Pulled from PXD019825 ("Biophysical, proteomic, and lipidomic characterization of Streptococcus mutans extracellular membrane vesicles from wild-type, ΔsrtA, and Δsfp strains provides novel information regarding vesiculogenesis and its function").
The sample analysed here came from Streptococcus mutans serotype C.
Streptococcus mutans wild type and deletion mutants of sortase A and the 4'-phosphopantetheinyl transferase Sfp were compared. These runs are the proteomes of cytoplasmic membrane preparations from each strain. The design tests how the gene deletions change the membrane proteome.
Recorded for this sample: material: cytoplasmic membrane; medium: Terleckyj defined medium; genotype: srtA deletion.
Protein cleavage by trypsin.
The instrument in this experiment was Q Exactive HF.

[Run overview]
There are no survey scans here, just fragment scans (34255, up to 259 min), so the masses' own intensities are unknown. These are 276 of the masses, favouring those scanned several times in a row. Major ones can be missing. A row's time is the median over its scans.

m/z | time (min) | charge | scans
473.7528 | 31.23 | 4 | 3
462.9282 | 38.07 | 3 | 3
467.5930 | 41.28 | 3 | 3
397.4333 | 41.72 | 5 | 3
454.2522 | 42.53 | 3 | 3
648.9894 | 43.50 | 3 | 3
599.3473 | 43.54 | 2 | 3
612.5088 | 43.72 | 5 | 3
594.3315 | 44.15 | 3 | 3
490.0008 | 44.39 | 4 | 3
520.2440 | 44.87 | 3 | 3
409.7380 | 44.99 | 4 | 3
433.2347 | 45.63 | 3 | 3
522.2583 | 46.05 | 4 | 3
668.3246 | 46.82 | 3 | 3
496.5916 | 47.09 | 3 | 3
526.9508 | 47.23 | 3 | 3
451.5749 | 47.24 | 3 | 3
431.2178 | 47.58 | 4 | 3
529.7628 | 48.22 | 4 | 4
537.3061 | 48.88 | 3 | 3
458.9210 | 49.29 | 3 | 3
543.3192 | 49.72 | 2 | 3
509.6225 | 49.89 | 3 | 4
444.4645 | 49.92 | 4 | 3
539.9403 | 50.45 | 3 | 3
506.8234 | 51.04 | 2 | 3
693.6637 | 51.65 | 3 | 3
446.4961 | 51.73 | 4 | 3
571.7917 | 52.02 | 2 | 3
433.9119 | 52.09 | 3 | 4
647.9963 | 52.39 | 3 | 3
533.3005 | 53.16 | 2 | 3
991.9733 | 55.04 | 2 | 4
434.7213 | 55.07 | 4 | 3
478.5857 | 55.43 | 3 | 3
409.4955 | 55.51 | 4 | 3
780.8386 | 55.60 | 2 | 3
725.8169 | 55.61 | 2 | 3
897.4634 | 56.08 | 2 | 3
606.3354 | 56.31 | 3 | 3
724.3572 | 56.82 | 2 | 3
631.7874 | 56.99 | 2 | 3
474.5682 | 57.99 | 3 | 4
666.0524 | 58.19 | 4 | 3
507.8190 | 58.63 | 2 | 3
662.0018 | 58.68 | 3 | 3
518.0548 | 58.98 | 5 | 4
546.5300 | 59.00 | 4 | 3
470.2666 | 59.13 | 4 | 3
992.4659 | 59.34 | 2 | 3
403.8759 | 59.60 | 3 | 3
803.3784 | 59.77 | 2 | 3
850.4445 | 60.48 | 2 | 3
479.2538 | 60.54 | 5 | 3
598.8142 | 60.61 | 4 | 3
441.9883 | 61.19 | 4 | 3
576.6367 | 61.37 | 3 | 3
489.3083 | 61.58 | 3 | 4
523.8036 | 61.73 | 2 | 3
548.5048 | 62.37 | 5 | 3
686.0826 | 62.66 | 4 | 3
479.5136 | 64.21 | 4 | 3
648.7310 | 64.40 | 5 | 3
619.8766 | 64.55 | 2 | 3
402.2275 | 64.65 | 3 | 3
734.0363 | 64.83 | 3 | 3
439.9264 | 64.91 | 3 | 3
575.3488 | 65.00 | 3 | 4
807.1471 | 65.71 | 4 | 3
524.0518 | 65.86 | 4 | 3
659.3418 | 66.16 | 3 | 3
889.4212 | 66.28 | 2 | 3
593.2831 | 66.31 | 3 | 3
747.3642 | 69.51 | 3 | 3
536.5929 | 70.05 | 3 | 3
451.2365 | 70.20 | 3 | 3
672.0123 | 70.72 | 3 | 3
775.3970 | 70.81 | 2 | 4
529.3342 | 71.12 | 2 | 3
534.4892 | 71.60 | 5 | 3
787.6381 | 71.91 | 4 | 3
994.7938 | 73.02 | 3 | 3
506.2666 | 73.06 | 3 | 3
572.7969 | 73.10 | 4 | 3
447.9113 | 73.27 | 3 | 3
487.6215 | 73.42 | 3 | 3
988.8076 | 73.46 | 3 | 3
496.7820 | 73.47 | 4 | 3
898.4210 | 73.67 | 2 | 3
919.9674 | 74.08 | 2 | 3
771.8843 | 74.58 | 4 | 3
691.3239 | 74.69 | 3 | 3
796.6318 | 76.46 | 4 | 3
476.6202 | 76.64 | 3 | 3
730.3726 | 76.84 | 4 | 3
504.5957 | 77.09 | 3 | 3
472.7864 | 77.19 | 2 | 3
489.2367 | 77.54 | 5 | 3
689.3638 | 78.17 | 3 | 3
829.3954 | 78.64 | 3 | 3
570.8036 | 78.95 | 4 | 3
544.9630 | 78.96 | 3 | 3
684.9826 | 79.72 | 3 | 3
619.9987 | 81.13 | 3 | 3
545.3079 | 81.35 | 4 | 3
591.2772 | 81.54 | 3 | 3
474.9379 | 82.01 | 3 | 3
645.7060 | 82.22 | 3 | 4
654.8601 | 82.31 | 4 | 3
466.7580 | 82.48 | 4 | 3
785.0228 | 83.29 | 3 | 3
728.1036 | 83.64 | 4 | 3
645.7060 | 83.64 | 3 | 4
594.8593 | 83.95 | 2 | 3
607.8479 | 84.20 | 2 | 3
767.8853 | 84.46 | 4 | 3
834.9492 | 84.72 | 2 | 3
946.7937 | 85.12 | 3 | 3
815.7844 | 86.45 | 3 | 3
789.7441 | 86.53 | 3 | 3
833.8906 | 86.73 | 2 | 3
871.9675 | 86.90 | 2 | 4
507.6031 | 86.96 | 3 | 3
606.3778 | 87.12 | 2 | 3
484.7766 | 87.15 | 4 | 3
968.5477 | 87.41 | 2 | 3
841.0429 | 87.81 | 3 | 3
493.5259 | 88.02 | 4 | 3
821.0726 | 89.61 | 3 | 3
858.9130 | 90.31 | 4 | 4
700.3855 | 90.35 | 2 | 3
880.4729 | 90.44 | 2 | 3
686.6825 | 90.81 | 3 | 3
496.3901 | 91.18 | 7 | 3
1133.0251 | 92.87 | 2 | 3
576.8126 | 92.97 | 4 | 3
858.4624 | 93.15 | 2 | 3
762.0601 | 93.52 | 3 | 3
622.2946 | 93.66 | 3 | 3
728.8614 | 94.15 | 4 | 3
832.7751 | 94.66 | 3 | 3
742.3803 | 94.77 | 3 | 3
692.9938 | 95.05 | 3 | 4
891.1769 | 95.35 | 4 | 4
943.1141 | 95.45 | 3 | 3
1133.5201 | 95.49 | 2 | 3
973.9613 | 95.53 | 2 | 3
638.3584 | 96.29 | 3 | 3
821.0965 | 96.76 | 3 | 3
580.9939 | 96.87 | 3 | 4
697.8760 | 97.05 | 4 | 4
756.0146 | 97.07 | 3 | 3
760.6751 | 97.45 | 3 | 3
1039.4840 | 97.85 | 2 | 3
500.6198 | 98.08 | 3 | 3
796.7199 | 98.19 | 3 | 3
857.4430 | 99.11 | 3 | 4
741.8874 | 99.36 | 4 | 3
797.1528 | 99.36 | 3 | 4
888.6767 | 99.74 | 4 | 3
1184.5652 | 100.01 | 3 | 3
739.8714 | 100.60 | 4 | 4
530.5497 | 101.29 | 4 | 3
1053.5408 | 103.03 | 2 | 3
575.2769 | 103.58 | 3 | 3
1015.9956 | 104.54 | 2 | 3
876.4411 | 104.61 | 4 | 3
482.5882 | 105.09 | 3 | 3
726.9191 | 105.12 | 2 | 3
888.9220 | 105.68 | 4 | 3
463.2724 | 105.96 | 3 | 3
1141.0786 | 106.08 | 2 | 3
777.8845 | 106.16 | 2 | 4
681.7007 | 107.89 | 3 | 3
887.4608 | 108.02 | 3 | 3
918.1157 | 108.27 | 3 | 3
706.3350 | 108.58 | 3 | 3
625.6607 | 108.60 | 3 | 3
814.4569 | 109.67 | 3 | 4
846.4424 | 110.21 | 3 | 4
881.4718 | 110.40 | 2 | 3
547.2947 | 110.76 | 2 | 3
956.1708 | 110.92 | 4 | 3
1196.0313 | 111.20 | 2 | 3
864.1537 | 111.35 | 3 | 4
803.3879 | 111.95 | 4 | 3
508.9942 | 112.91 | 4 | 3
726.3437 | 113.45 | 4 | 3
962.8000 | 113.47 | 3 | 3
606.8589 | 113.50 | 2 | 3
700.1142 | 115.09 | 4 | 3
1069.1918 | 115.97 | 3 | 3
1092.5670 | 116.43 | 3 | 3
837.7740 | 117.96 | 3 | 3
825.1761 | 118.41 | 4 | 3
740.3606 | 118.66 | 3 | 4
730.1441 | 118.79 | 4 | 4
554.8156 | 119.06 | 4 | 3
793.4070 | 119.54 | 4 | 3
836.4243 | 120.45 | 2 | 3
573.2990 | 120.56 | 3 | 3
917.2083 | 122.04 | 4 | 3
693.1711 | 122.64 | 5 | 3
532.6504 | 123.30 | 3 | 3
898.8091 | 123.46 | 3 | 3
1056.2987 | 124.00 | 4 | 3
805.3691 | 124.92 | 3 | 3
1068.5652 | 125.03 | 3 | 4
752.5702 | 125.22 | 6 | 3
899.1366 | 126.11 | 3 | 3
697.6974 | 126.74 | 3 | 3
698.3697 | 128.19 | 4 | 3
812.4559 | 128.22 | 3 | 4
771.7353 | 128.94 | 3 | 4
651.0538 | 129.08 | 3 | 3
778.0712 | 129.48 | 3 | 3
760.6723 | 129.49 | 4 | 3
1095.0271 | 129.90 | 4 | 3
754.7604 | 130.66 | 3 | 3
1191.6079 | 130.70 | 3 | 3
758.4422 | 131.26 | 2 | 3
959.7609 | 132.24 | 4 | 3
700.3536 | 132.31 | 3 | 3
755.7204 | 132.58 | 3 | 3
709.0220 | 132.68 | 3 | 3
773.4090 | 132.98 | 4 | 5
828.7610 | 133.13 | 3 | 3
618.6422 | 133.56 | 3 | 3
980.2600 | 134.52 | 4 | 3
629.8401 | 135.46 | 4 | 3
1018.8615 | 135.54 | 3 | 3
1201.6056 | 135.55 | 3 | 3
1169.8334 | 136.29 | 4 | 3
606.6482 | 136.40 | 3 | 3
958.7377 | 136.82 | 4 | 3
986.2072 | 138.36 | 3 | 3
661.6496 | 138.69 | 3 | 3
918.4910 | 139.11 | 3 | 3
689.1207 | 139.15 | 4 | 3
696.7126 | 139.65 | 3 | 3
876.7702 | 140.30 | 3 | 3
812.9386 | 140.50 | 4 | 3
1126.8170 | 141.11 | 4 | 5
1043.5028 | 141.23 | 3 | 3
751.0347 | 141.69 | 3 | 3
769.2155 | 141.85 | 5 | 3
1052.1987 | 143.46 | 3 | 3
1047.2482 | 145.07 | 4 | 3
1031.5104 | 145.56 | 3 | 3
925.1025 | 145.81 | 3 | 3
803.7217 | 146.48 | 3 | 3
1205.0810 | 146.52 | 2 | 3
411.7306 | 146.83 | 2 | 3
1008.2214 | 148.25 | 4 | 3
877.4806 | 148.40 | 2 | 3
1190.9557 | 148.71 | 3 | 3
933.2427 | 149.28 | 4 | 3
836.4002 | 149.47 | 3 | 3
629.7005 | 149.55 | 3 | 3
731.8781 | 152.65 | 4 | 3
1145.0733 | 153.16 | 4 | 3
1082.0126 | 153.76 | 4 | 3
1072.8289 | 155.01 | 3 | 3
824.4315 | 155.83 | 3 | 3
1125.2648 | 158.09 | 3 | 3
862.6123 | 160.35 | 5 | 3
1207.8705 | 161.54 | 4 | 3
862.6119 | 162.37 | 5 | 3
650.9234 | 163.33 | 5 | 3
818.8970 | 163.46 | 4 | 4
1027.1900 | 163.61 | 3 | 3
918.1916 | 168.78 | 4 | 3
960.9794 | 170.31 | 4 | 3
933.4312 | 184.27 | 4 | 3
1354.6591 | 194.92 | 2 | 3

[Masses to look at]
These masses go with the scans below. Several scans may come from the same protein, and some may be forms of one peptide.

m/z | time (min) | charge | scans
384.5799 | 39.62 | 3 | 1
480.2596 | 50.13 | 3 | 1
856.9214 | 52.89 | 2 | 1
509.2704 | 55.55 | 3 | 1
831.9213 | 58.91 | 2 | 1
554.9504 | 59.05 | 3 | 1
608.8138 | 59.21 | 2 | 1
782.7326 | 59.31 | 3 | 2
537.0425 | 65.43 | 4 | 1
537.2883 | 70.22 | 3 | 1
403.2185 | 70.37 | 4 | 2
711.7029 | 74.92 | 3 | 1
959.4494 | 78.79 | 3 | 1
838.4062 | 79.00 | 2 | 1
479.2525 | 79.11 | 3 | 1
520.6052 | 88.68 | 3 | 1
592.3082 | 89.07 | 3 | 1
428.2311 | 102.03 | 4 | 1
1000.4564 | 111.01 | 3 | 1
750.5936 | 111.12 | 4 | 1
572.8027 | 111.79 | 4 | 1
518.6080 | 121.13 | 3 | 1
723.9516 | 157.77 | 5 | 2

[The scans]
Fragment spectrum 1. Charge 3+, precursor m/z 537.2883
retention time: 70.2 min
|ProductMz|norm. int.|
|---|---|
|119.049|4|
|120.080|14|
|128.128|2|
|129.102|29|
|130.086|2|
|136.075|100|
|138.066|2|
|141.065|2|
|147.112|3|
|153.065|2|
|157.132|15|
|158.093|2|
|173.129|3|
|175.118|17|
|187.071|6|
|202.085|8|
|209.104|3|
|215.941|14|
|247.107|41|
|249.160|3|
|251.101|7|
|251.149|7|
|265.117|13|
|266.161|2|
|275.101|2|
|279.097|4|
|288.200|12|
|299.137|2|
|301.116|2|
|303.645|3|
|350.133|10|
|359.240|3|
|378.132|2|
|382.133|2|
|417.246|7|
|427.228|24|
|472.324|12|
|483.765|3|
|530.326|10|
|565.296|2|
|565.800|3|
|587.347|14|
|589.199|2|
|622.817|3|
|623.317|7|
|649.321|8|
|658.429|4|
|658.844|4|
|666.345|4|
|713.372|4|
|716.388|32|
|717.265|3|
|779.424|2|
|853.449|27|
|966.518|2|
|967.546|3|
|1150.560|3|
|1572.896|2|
Peptide candidates: {"AIKFDDFDKLEIR": 0.99}
Protein: Methionine--tRNA ligase (metS, Q8DSW8)
Annotation:
m/z 175.118: y1
m/z 288.200: y2
m/z 417.246: y3
m/z 530.326: y4
m/z 658.429: y5
m/z 1150.560: y9
m/z 649.321: y10^2
m/z 713.372: y11^2
m/z 158.093: y1-NH3
m/z 157.132: a2
m/z 120.080: F immonium
Further peaks fit a co-eluting peptide: EYADYLHEDLAIR (3+), giving y3 359.240, y4 472.324, y5 587.347, y6 716.388, y7 853.449

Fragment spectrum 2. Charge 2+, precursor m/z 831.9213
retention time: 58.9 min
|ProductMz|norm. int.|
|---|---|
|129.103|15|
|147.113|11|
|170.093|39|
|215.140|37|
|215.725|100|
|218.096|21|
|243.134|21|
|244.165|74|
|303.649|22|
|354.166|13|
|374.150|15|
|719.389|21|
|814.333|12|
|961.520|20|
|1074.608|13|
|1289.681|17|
Peptide candidates: {"NMQTNIEISSSTIPK": 0.90}
Protein: Biofilm regulatory protein A (brpA, Q8DVR0)
Annotation:
m/z 147.113: y1
m/z 244.165: y2
m/z 719.389: y7
m/z 961.520: y9
m/z 1074.608: y10
m/z 1289.681: y12
m/z 374.150: b3
m/z 129.103: y1-H2O
m/z 814.333: b7-NH3
m/z 218.096: a2
m/z 215.140: int(TI)
m/z 243.134: int(IE)

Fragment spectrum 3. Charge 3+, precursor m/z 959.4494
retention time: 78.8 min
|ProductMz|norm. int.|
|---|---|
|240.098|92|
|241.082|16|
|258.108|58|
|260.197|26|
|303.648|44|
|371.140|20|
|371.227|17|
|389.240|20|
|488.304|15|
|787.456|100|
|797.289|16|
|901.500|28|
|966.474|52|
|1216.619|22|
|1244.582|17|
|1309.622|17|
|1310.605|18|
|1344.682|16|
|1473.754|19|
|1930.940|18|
Peptide candidates: {"EQMGDNSAIAQEEEKEWNPTTVELK": 0.90}
Protein: Methionine--tRNA ligase (metS, Q8DSW8)
Annotation:
m/z 260.197: y2
m/z 389.240: y3
m/z 488.304: y4
m/z 787.456: y7
m/z 901.500: y8
m/z 1216.619: y10
m/z 1473.754: y12
m/z 1930.940: y16
m/z 258.108: b2
m/z 371.227: y3-H2O
m/z 240.098: b2-H2O
m/z 241.082: b2-NH3
m/z 371.140: b3-H2O

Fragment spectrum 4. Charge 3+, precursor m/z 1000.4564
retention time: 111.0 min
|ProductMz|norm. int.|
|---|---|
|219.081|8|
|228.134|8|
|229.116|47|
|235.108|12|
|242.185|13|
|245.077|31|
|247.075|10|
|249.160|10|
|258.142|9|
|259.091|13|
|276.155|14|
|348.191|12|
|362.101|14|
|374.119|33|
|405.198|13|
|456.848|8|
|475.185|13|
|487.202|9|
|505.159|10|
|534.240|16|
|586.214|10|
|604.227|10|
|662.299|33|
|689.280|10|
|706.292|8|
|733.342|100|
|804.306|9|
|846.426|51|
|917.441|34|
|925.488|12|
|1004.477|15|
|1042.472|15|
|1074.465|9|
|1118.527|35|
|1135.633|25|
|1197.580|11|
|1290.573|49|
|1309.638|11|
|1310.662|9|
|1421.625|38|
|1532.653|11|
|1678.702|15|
Peptide candidates: {"LDMDEEIAYIKEQMGDNSAIAQEEEK": 0.99}
Protein: Methionine--tRNA ligase (metS, Q8DSW8)
Annotation:
m/z 276.155: y2
m/z 405.198: y3
m/z 534.240: y4
m/z 662.299: y5
m/z 733.342: y6
m/z 846.426: y7
m/z 917.441: y8
m/z 1004.477: y9
m/z 1118.527: y10
m/z 1290.573: y12
m/z 1421.625: y13
m/z 1678.702: y15
m/z 229.116: b2
m/z 475.185: b4
m/z 604.227: b5
m/z 258.142: y2-H2O
m/z 1532.653: y14-NH3
m/z 586.214: b5-H2O
m/z 219.081: int(DM-CO)
m/z 235.108: int(AY)
m/z 242.185: int(IK)
m/z 245.077: int(DE)
m/z 247.075: int(DM)
m/z 259.091: int(EE)
m/z 348.191: int(IAY)
m/z 362.101: int(DMD)
m/z 374.119: int(DEE)
m/z 487.202: int(DEEI)
m/z 505.159: int(MDEE)

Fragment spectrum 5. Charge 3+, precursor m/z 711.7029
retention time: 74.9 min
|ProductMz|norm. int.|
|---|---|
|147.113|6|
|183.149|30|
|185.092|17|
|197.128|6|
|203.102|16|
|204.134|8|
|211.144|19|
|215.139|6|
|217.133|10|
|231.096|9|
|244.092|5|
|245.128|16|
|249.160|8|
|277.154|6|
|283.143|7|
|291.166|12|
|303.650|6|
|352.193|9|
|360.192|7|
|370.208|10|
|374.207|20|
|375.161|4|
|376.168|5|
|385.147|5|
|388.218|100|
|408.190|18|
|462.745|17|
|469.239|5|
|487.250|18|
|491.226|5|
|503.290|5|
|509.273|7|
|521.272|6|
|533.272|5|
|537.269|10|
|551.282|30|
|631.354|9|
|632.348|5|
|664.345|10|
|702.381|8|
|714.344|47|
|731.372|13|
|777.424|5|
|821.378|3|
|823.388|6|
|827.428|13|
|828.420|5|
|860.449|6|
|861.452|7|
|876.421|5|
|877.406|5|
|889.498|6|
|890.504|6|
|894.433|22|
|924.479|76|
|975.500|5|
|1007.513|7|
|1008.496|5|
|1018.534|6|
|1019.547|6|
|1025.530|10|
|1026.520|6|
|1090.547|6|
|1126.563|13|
Peptide candidates: {"TEKQPFYITTPIYYPSGK": 0.99}
Protein: Methionine--tRNA ligase (metS, Q8DSW8)
Annotation:
m/z 147.113: y1
m/z 204.134: y2
m/z 291.166: y3
m/z 388.218: y4
m/z 551.282: y5
m/z 714.344: y6
m/z 827.428: y7
m/z 924.479: y8
m/z 462.745: y8^2
m/z 1025.530: y9
m/z 231.096: b2
m/z 487.250: b4
m/z 731.372: b6
m/z 894.433: b7
m/z 1007.513: b8
m/z 370.208: y4-H2O
m/z 533.272: y5-H2O
m/z 1008.496: y9-NH3
m/z 469.239: b4-H2O
m/z 876.421: b7-H2O
m/z 877.406: b7-NH3
m/z 1090.547: b9-H2O
m/z 203.102: a2
m/z 183.149: int(PI-CO)
m/z 185.092: int(PS)
m/z 197.128: int(IT-H2O)
m/z 211.144: int(PI)
m/z 215.139: int(IT)
m/z 217.133: int(PF-CO)
m/z 245.128: int(PF)
m/z 249.160: int(YI-CO)
m/z 277.154: int(YI)
m/z 374.207: int(PIY)
m/z 408.190: int(PFY)
m/z 521.272: int(PFYI)
m/z 537.269: int(PIYY)

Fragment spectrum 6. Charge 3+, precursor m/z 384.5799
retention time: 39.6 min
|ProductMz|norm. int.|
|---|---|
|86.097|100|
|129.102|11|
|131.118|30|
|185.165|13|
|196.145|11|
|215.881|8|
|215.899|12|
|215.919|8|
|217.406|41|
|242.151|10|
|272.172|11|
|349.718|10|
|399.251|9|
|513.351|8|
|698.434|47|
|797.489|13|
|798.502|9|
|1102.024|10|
Peptide candidates: {"LQIVANLKPR": 0.99}
Protein: Methionine--tRNA ligase (metS, Q8DSW8)
Annotation:
m/z 272.172: y2
m/z 513.351: y4
m/z 698.434: y6
m/z 349.718: y6^2
m/z 797.489: y7
m/z 399.251: y7^2
m/z 242.151: b2
m/z 86.097: L/I immonium

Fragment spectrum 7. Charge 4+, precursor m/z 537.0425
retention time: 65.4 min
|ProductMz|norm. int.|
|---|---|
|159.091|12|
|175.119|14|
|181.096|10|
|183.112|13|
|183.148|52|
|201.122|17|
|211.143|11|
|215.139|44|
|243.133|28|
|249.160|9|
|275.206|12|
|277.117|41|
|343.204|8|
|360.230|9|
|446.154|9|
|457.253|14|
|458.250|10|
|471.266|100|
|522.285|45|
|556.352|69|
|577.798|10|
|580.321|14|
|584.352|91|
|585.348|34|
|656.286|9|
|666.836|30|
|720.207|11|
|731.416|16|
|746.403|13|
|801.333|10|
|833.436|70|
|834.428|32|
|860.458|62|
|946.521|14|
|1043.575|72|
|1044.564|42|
Peptide candidates: {"SRVQIFELEPLSNEDIKK": 0.99}
Protein: Replication-associated recombination protein A (IGS65_007070, A0AAX1K137)
Annotation:
m/z 275.206: y2
m/z 746.403: y6
m/z 833.436: y7
m/z 946.521: y8
m/z 1043.575: y9
m/z 522.285: y9^2
m/z 343.204: b3
m/z 471.266: b4
m/z 584.352: b5
m/z 731.416: b6
m/z 860.458: b7
m/z 577.798: y10-H2O^2
m/z 556.352: a5
m/z 183.112: int(LS-H2O)
m/z 183.148: int(PL-CO)
m/z 201.122: int(LS)
m/z 211.143: int(PL)
m/z 215.139: int(EL-CO)
m/z 243.133: int(EL)
m/z 277.117: int(FE)
m/z 446.154: int(SNED)
m/z 656.286: int(PLSNED)

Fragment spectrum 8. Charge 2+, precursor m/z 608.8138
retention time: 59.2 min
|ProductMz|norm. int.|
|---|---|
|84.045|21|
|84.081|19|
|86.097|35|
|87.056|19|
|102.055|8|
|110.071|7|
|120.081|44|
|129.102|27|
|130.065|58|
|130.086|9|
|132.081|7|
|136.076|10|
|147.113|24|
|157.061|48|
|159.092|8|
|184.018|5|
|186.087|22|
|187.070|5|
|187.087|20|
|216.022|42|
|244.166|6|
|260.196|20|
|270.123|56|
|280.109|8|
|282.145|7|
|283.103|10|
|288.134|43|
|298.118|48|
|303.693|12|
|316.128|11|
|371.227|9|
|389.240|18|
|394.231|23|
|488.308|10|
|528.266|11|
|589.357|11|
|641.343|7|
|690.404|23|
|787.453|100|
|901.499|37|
Compared with scan 3, this peptide measures about 1659.71 Da lighter. Recurring here: that scan's y2, y3, y4, y7 and y8.
Peptide candidates: {"EWNPTTVELK": 0.99}
Protein: Methionine--tRNA ligase (metS, Q8DSW8)
Annotation:
m/z 147.113: y1
m/z 260.196: y2
m/z 389.240: y3
m/z 488.308: y4
m/z 589.357: y5
m/z 690.404: y6
m/z 787.453: y7
m/z 394.231: y7^2
m/z 901.499: y8
m/z 316.128: b2
m/z 129.102: y1-H2O
m/z 130.086: y1-NH3
m/z 371.227: y3-H2O
m/z 298.118: b2-H2O
m/z 102.055: a1
m/z 288.134: a2
m/z 528.266: int(PTTVE)
m/z 84.045: E-H2O immonium
m/z 84.081: K-NH3 immonium
m/z 86.097: L/I immonium
m/z 87.056: N immonium
m/z 159.092: W immonium

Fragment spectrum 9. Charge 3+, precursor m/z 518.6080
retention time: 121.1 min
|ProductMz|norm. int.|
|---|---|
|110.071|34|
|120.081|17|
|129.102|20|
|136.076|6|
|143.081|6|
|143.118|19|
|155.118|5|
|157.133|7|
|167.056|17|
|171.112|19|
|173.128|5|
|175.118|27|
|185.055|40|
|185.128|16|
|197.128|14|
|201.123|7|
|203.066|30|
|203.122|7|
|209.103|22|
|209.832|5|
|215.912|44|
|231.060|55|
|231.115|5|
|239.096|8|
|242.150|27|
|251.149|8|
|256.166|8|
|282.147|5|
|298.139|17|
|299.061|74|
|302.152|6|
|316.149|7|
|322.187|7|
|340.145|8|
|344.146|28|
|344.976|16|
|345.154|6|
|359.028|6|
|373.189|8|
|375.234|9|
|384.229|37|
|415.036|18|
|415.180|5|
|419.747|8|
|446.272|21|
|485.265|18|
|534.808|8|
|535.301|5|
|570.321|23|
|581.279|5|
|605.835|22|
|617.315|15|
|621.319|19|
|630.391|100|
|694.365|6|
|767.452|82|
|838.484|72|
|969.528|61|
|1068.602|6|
Peptide candidates: {"DDLAAVMAHLAASLR": 0.99}
Protein: Methionine--tRNA ligase (metS, Q8DSW8)
Annotation:
m/z 175.118: y1
m/z 375.234: y3
m/z 446.272: y4
m/z 630.391: y6
m/z 767.452: y7
m/z 384.229: y7^2
m/z 838.484: y8
m/z 419.747: y8^2
m/z 969.528: y9
m/z 485.265: y9^2
m/z 1068.602: y10
m/z 570.321: y11^2
m/z 605.835: y12^2
m/z 231.060: b2
m/z 344.146: b3
m/z 415.180: b4
m/z 203.066: a2
m/z 316.149: a3
m/z 143.081: int(AA)
m/z 143.118: int(AV-CO)
m/z 157.133: int(LA-CO)
m/z 171.112: int(AV)
m/z 173.128: int(SL-CO)
m/z 185.128: int(LA)
m/z 201.123: int(SL)
m/z 203.122: int(VM-CO)
m/z 209.103: int(AH)
m/z 231.115: int(VM)
m/z 242.150: int(AAV)
m/z 251.149: int(HL)
m/z 256.166: int(LAA)
m/z 302.152: int(AVM)
m/z 322.187: int(AHL)
m/z 340.145: int(MAH)
m/z 373.189: int(AAVM)
m/z 110.071: H immonium

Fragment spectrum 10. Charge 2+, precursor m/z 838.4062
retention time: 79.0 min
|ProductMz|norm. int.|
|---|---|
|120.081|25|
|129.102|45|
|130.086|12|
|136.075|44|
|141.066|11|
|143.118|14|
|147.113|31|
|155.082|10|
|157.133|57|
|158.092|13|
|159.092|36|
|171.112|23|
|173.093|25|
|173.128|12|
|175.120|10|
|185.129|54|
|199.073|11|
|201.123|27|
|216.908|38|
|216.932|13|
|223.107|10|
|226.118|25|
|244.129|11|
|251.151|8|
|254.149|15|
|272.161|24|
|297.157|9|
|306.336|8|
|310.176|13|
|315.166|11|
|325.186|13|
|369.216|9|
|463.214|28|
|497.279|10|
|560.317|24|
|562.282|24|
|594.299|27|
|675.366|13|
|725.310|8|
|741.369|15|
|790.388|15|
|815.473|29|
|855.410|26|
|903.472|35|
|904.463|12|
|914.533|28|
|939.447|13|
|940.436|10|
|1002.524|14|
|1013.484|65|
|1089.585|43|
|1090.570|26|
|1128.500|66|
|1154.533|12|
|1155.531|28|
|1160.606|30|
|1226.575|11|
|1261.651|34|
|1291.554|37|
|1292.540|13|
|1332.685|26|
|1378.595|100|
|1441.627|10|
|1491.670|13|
Peptide candidates: {"AIISYDGTNFSGFQR": 0.99}
Protein: tRNA pseudouridine synthase A (truA, Q8DWH1)
Annotation:
m/z 175.120: y1
m/z 594.299: y5
m/z 741.369: y6
m/z 855.410: y7
m/z 1013.484: y9
m/z 1128.500: y10
m/z 1291.554: y11
m/z 1378.595: y12
m/z 1491.670: y13
m/z 185.129: b2
m/z 1226.575: b12
m/z 158.092: y1-NH3
m/z 939.447: y8-NH3
m/z 157.133: a2
m/z 120.081: F immonium
m/z 136.075: Y immonium
Further peaks fit a co-eluting peptide: VATAATASVLDIVNSDK (2+), giving y1 147.113, b2 171.112, b3 272.161, y4 463.214, y5 562.282, y6 675.366, y10 1089.585

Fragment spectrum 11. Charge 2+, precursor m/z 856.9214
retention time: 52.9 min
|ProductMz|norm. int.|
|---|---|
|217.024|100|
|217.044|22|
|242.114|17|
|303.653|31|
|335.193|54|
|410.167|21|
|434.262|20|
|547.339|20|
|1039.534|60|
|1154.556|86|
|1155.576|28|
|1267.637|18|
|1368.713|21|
Peptide candidates: {"GEGTTIDGGSYQLVTSK": 0.90}
Protein: Biofilm regulatory protein A (brpA, Q8DVR0)
Annotation:
m/z 335.193: y3
m/z 434.262: y4
m/z 547.339: y5
m/z 1039.534: y10
m/z 1154.556: y11
m/z 1267.637: y12
m/z 1368.713: y13

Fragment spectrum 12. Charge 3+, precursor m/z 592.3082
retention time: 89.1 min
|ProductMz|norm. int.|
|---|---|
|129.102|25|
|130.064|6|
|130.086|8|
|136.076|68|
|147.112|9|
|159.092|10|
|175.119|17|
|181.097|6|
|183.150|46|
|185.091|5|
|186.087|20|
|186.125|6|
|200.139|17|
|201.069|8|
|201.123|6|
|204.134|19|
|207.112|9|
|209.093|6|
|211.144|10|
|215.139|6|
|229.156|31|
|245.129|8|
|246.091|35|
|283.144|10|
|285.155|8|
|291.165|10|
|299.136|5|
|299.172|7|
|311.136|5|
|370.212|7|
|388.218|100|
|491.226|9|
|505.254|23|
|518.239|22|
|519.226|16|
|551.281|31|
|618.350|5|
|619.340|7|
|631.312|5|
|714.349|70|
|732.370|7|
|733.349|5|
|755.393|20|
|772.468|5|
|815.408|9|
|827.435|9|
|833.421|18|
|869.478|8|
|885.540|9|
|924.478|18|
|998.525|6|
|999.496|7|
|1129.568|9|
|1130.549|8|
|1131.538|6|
Against scan 5, this peptide measures about 358.18 Da lighter. Recurring here: scan 5's y1, y2, y3, y4, y5, y6, y7 and y8.
Peptide candidates: {"QPFYITTPIYYPSGK": 0.99}
Protein: Methionine--tRNA ligase (metS, Q8DSW8)
Annotation:
m/z 147.112: y1
m/z 204.134: y2
m/z 291.165: y3
m/z 388.218: y4
m/z 551.281: y5
m/z 714.349: y6
m/z 827.435: y7
m/z 924.478: y8
m/z 129.102: y1-H2O
m/z 130.086: y1-NH3
m/z 186.125: y2-H2O
m/z 370.212: y4-H2O
m/z 815.408: y14-NH3^2
m/z 209.093: b2-NH3
m/z 518.239: b4-H2O
m/z 519.226: b4-NH3
m/z 732.370: b6-H2O
m/z 733.349: b6-NH3
m/z 833.421: b7-H2O
m/z 183.150: int(PI-CO)
m/z 185.091: int(PS)
m/z 211.144: int(PI)
m/z 215.139: int(IT)
m/z 245.129: int(PF)
m/z 283.144: int(FY-CO)
m/z 311.136: int(FY)
m/z 136.076: Y immonium

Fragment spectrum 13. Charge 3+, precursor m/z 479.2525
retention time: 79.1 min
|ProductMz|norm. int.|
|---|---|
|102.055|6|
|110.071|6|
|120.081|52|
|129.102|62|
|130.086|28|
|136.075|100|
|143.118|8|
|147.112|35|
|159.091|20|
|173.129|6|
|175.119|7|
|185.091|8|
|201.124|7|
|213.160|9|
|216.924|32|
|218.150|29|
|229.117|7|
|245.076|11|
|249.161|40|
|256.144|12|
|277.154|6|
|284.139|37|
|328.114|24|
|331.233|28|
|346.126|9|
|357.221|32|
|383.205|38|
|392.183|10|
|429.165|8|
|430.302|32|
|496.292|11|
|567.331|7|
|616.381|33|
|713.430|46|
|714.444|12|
Peptide candidates: {"YIDETTPWVLAK": 0.99}
Protein: Methionine--tRNA ligase (metS, Q8DSW8)
Annotation:
m/z 147.112: y1
m/z 218.150: y2
m/z 331.233: y3
m/z 430.302: y4
m/z 616.381: y5
m/z 713.430: y6
m/z 357.221: y6^2
m/z 277.154: b2
m/z 392.183: b3
m/z 129.102: y1-H2O
m/z 130.086: y1-NH3
m/z 201.124: y2-NH3
m/z 249.161: a2
m/z 213.160: int(VL)
m/z 229.117: int(ID)
m/z 245.076: int(DE)
m/z 256.144: int(PW-CO)
m/z 284.139: int(PW)
m/z 328.114: int(DET-H2O)
m/z 346.126: int(DET)
m/z 383.205: int(PWV)
m/z 496.292: int(PWVL)
m/z 567.331: int(PWVLA)
m/z 102.055: E immonium
m/z 136.075: Y immonium
m/z 159.091: W immonium

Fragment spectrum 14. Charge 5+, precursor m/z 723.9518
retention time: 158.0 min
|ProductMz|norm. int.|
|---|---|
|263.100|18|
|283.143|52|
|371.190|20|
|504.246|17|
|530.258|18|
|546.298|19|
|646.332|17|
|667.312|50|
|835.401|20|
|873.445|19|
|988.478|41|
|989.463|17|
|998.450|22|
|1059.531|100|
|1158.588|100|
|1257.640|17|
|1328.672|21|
Peptide candidates: {"YFGGEIPAYVENVTDFDADLAAVVADNLAQYHK": 0.90}
Protein: Methionine--tRNA ligase (metS, Q8DSW8)
Annotation:
m/z 646.332: y5
m/z 873.445: y7
m/z 988.478: y8
m/z 1059.531: y9
m/z 530.258: y9^2
m/z 1158.588: y10
m/z 1257.640: y11
m/z 1328.672: y12
m/z 667.312: b6
m/z 835.401: b8
m/z 998.450: b9
m/z 283.143: a2
m/z 263.100: int(DF)
m/z 371.190: int(ADLA)

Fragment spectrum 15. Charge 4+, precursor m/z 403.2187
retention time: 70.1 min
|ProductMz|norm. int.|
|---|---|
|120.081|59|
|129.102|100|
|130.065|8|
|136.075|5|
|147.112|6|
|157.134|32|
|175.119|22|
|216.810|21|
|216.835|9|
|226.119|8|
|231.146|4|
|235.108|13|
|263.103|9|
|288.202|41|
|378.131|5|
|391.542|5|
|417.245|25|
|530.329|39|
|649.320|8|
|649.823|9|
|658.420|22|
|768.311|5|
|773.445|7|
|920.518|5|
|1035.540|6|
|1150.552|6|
The same neutral mass as scan 1, at another charge and at about the same time. Recurring here: that scan's y1, y2, y3, y4, y5, y9 and y10^2.
Peptide candidates: {"AIKFDDFDKLEIR": 0.99}
Protein: Methionine--tRNA ligase (metS, Q8DSW8)
Annotation:
m/z 175.119: y1
m/z 288.202: y2
m/z 417.245: y3
m/z 530.329: y4
m/z 658.420: y5
m/z 773.445: y6
m/z 920.518: y7
m/z 1035.540: y8
m/z 1150.552: y9
m/z 649.320: y10^2
m/z 157.134: a2
m/z 235.108: int(FD-CO)
m/z 263.103: int(FD)
m/z 120.081: F immonium
m/z 649.823: y10^2+i

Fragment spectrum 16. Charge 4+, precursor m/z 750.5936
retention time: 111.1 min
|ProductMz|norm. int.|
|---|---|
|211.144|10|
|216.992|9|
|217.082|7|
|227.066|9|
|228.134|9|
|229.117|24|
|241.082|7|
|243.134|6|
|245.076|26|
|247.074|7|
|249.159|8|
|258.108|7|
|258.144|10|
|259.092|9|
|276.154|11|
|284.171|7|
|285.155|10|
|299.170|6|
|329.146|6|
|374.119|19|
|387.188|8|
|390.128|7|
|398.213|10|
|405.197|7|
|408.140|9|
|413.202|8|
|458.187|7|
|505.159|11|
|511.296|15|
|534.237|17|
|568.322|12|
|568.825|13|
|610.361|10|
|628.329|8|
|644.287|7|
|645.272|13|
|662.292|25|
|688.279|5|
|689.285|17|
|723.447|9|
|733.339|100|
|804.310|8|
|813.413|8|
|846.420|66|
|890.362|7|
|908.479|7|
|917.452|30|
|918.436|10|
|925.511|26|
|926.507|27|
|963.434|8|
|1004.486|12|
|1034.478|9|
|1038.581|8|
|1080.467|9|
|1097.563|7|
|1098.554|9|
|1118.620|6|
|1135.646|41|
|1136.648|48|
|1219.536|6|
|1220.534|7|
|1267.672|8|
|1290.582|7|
Same neutral mass as scan 4, in a different charge state and at about the same time. Recurring here: that scan's y3, y4, y5, y6, y7, y8, y9 and y12.
Peptide candidates: {"LDMDEEIAYIKEQMGDNSAIAQEEEK": 0.90}
Protein: Methionine--tRNA ligase (metS, Q8DSW8)
Annotation:
m/z 276.154: y2
m/z 405.197: y3
m/z 534.237: y4
m/z 662.292: y5
m/z 733.339: y6
m/z 846.420: y7
m/z 917.452: y8
m/z 1004.486: y9
m/z 1290.582: y12
m/z 229.117: b2
m/z 1080.467: b9
m/z 258.144: y2-H2O
m/z 387.188: y3-H2O
m/z 644.287: y5-H2O
m/z 645.272: y5-NH3
m/z 329.146: int(AQE)
m/z 374.119: int(DEE)
m/z 458.187: int(AQEE)
m/z 505.159: int(MDEE)

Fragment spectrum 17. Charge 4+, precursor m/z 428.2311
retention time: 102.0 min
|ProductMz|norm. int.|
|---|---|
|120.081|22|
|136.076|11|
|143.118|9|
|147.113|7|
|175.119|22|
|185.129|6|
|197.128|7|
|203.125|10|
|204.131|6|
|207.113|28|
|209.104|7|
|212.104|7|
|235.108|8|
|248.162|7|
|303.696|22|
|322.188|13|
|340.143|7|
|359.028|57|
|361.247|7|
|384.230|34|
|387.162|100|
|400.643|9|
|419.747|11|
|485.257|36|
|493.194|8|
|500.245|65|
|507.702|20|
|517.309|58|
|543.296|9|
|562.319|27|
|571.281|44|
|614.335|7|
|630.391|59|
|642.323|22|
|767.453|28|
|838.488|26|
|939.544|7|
Relative to scan 9, this peptide measures about 156.09 Da heavier. The peaks in common include that scan's y1, y6, y7, y7^2, y8 and y8^2. Moved by the same mass: scan 9's b2 to 387.162 (b3 here), b3 to 500.245 (b4 here), b4 to 571.281 (b5 here).
Peptide candidates: {"RDDLAAVMAHLAASLR": 0.90}
Protein: Methionine--tRNA ligase (metS, Q8DSW8)
Annotation:
m/z 175.119: y1
m/z 517.309: y5
m/z 630.391: y6
m/z 767.453: y7
m/z 384.230: y7^2
m/z 838.488: y8
m/z 419.747: y8^2
m/z 387.162: b3
m/z 500.245: b4
m/z 571.281: b5
m/z 642.323: b6
m/z 185.129: int(LA)
m/z 209.104: int(AH)
m/z 322.188: int(AHL)
m/z 340.143: int(MAH)

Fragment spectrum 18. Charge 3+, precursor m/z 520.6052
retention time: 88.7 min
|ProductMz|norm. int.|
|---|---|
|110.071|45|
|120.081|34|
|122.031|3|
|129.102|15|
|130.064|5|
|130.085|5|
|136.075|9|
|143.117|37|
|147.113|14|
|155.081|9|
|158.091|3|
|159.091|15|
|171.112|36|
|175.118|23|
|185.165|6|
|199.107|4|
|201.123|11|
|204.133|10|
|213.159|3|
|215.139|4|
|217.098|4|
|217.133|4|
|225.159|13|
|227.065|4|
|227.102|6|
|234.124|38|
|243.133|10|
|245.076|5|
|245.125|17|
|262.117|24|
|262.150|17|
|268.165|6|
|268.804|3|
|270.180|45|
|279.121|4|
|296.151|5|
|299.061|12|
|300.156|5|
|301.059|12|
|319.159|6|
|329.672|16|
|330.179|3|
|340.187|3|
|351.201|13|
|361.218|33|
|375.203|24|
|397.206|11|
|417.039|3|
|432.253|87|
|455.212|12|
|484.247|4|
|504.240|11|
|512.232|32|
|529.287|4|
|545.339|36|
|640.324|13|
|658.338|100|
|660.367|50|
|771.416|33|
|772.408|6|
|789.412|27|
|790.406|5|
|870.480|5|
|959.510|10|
Peptide candidates: {"NFIEPGLEDLAVSR": 0.99}
Protein: Methionine--tRNA ligase (metS, Q8DSW8)
Annotation:
m/z 175.118: y1
m/z 262.150: y2
m/z 361.218: y3
m/z 432.253: y4
m/z 545.339: y5
m/z 660.367: y6
m/z 789.412: y7
m/z 959.510: y9
m/z 262.117: b2
m/z 375.203: b3
m/z 504.240: b4
m/z 158.091: y1-NH3
m/z 245.125: y2-NH3
m/z 234.124: a2
m/z 143.117: int(GL-CO)
m/z 155.081: int(PG)
m/z 171.112: int(GL)
m/z 199.107: int(EP-CO)
m/z 215.139: int(IE-CO)
m/z 227.065: int(ED-H2O)
m/z 227.102: int(EP)
m/z 243.133: int(IE)
m/z 245.076: int(ED)
m/z 268.165: int(PGL)
m/z 300.156: int(GLE)
m/z 340.187: int(IEP)
m/z 397.206: int(IEPG)
m/z 512.232: int(PGLED)
m/z 120.081: F immonium

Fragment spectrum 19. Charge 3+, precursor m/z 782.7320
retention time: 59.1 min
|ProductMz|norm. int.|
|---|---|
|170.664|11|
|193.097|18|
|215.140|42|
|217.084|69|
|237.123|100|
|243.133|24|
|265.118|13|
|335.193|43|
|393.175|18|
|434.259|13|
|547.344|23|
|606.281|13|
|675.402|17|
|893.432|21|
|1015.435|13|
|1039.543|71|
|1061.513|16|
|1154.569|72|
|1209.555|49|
Relative to scan 11, the neutral mass is about 633.35 Da heavier. The peaks in common include that scan's y3, y4, y5, y10 and y11.
Peptide candidates: {"TYQLKGEGTTIDGGSYQLVTSK": 0.90}
Protein: Biofilm regulatory protein A (brpA, Q8DVR0)
Annotation:
m/z 335.193: y3
m/z 434.259: y4
m/z 547.344: y5
m/z 675.402: y6
m/z 1039.543: y10
m/z 1154.569: y11
m/z 265.118: b2
m/z 393.175: b3
m/z 1061.513: b10-H2O
m/z 237.123: a2
m/z 215.140: int(TI)

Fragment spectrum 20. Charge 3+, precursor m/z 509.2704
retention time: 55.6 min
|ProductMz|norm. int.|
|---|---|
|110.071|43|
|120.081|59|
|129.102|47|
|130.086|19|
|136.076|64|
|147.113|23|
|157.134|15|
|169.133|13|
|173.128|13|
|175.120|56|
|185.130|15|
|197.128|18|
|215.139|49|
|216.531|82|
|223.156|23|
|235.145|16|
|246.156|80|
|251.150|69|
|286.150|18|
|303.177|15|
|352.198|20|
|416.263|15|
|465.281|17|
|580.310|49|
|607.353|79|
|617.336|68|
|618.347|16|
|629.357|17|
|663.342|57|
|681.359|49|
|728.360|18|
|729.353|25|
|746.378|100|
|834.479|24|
Peptide candidates: {"HITLDTVENSLQR": 0.99}
Protein: Replication-associated recombination protein A (IGS65_007070, A0AAX1K137)
Annotation:
m/z 175.120: y1
m/z 303.177: y2
m/z 416.263: y3
m/z 617.336: y5
m/z 746.378: y6
m/z 251.150: b2
m/z 352.198: b3
m/z 465.281: b4
m/z 580.310: b5
m/z 681.359: b6
m/z 286.150: y2-NH3
m/z 728.360: y6-H2O
m/z 729.353: y6-NH3
m/z 663.342: b6-H2O
m/z 223.156: a2
m/z 197.128: int(IT-H2O)
m/z 215.139: int(IT)
m/z 110.071: H immonium

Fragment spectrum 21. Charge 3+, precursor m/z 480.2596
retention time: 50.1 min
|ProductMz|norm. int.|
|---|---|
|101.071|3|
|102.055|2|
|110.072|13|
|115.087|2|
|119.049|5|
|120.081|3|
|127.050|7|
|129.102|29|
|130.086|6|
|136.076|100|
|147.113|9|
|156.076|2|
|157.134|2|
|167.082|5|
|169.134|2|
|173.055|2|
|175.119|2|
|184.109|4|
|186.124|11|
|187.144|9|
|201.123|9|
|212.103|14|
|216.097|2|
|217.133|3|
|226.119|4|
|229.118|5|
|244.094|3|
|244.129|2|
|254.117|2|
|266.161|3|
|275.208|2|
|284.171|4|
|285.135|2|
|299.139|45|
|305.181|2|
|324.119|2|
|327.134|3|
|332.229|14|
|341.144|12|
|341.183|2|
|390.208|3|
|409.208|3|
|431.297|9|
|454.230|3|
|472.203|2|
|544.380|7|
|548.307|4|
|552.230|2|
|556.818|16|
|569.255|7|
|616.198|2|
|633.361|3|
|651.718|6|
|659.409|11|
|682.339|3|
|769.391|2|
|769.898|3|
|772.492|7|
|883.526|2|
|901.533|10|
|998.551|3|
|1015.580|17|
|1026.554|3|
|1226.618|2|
Peptide candidates: {"YYPNELDLVGKK": 0.99}
Protein: Methionine--tRNA ligase (metS, Q8DSW8)
Annotation:
m/z 147.113: y1
m/z 275.208: y2
m/z 332.229: y3
m/z 431.297: y4
m/z 544.380: y5
m/z 659.409: y6
m/z 772.492: y7
m/z 901.533: y8
m/z 1015.580: y9
m/z 556.818: y10^2
m/z 327.134: b2
m/z 129.102: y1-H2O
m/z 130.086: y1-NH3
m/z 883.526: y8-H2O
m/z 998.551: y9-NH3
m/z 548.307: y10-NH3^2
m/z 299.139: a2
m/z 184.109: int(PN-CO)
m/z 186.124: int(GK)
m/z 201.123: int(LD-CO)
m/z 212.103: int(PN)
m/z 216.097: int(NE-CO)
m/z 229.118: int(LD)
m/z 244.094: int(NE)
m/z 341.144: int(PNE)
m/z 454.230: int(PNEL)
m/z 472.203: int(NELD)
m/z 569.255: int(PNELD)
m/z 682.339: int(PNELDL)
m/z 102.055: E immonium
m/z 136.076: Y immonium

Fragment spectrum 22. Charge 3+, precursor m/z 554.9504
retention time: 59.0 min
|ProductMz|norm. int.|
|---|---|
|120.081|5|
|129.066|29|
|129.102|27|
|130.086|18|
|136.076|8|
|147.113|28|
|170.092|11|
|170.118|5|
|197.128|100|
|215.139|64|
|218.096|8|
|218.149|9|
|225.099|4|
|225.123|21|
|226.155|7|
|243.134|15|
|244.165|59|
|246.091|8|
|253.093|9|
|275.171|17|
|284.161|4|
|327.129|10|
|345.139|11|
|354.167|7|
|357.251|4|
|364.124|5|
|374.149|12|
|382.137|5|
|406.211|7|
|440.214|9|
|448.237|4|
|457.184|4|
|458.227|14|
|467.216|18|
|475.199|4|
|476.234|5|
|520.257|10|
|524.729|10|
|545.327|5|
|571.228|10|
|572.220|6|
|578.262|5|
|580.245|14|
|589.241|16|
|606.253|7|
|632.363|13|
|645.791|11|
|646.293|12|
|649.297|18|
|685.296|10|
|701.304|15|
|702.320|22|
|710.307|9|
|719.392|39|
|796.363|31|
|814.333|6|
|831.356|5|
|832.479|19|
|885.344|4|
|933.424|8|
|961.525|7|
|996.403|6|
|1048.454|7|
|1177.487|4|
The same neutral mass as scan 2, in a different charge state and at about the same time. The peaks in common include that scan's b3, y1, y2, y7 and y9.
Peptide candidates: {"NMQTNIEISSSTIPK": 0.99}
Protein: Biofilm regulatory protein A (brpA, Q8DVR0)
Annotation:
m/z 147.113: y1
m/z 244.165: y2
m/z 357.251: y3
m/z 545.327: y5
m/z 632.363: y6
m/z 719.392: y7
m/z 832.479: y8
m/z 961.525: y9
m/z 246.091: b2
m/z 374.149: b3
m/z 475.199: b4
m/z 589.241: b5
m/z 702.320: b6
m/z 831.356: b7
m/z 129.102: y1-H2O
m/z 130.086: y1-NH3
m/z 226.155: y2-H2O
m/z 457.184: b4-H2O
m/z 571.228: b5-H2O
m/z 572.220: b5-NH3
m/z 685.296: b6-NH3
m/z 814.333: b7-NH3
m/z 218.096: a2
m/z 458.227: int(TNIE)
Further peaks fit a co-eluting peptide: EIELEDHFENMGAK (3+), giving y2 218.149, b2 243.134, y3 275.171, y4 406.211, y5 520.257, y6 649.297, y7 796.363, y8 933.424, y9 1048.454, y10 1177.487

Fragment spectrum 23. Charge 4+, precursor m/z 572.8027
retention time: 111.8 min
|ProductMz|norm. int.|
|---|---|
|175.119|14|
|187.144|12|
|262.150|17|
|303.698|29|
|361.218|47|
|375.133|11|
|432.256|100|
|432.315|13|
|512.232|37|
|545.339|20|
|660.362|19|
Compared with scan 18, this peptide measures about 728.39 Da heavier. Shared peaks include scan 18's y1, y2, y3, y4, y5 and y6.
Peptide candidates: {"MNEIIKNFIEPGLEDLAVSR": 0.90}
Protein: Methionine--tRNA ligase (metS, Q8DSW8)
Annotation:
m/z 175.119: y1
m/z 262.150: y2
m/z 361.218: y3
m/z 432.256: y4
m/z 545.339: y5
m/z 660.362: y6
m/z 375.133: b3
m/z 512.232: int(PGLED)

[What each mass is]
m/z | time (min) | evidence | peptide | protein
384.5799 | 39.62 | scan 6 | LQIVANLKPR | metS
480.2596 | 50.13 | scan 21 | YYPNELDLVGKK | metS
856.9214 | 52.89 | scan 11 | GEGTTIDGGSYQLVTSK | brpA
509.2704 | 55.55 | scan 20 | HITLDTVENSLQR | Replication-associated recombination protein A (A0AAX1K137)
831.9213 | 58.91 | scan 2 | NMQTNIEISSSTIPK | brpA
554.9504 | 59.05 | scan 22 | NMQTNIEISSSTIPK | brpA
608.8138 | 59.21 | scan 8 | EWNPTTVELK | metS
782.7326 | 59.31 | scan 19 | TYQLKGEGTTIDGGSYQLVTSK | brpA
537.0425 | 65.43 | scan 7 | SRVQIFELEPLSNEDIKK | Replication-associated recombination protein A (A0AAX1K137)
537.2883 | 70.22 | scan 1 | AIKFDDFDKLEIR | metS
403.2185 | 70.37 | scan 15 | AIKFDDFDKLEIR | metS
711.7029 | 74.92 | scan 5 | TEKQPFYITTPIYYPSGK | metS
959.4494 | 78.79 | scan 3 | EQMGDNSAIAQEEEKEWNPTTVELK | metS
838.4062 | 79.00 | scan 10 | AIISYDGTNFSGFQR | truA
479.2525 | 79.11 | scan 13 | YIDETTPWVLAK | metS
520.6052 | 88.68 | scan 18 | NFIEPGLEDLAVSR | metS
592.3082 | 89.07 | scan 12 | QPFYITTPIYYPSGK | metS
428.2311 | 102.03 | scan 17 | RDDLAAVMAHLAASLR | metS
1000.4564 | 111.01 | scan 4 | LDMDEEIAYIKEQMGDNSAIAQEEEK | metS
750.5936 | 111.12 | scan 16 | LDMDEEIAYIKEQMGDNSAIAQEEEK | metS
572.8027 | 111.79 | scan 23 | MNEIIKNFIEPGLEDLAVSR | metS
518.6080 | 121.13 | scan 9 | DDLAAVMAHLAASLR | metS
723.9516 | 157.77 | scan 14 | YFGGEIPAYVENVTDFDADLAAVVADNLAQYHK | metS

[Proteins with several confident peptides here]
- Scans 1, 3, 4, 5, 6, 8, 9, 12, 13, 14, 15, 16, 17, 18, 21 and 23: 14 peptides of Methionine--tRNA ligase (metS, Q8DSW8). These scans cover residues 2-19, 199-218, 380-412, 436-447, 452-467, 521-556, 561-573 and 611-632 of its 669 residues.
- Scans 2, 11, 19 and 22: 3 peptides of Biofilm regulatory protein A (brpA, Q8DVR0). These scans cover residues 255-269 and 282-303 of its 406 residues.
- Scans 7 and 20: 2 peptides of Replication-associated recombination protein A (IGS65_007070, A0AAX1K137). These scans cover residues 140-157 and 215-227 of its 422 residues.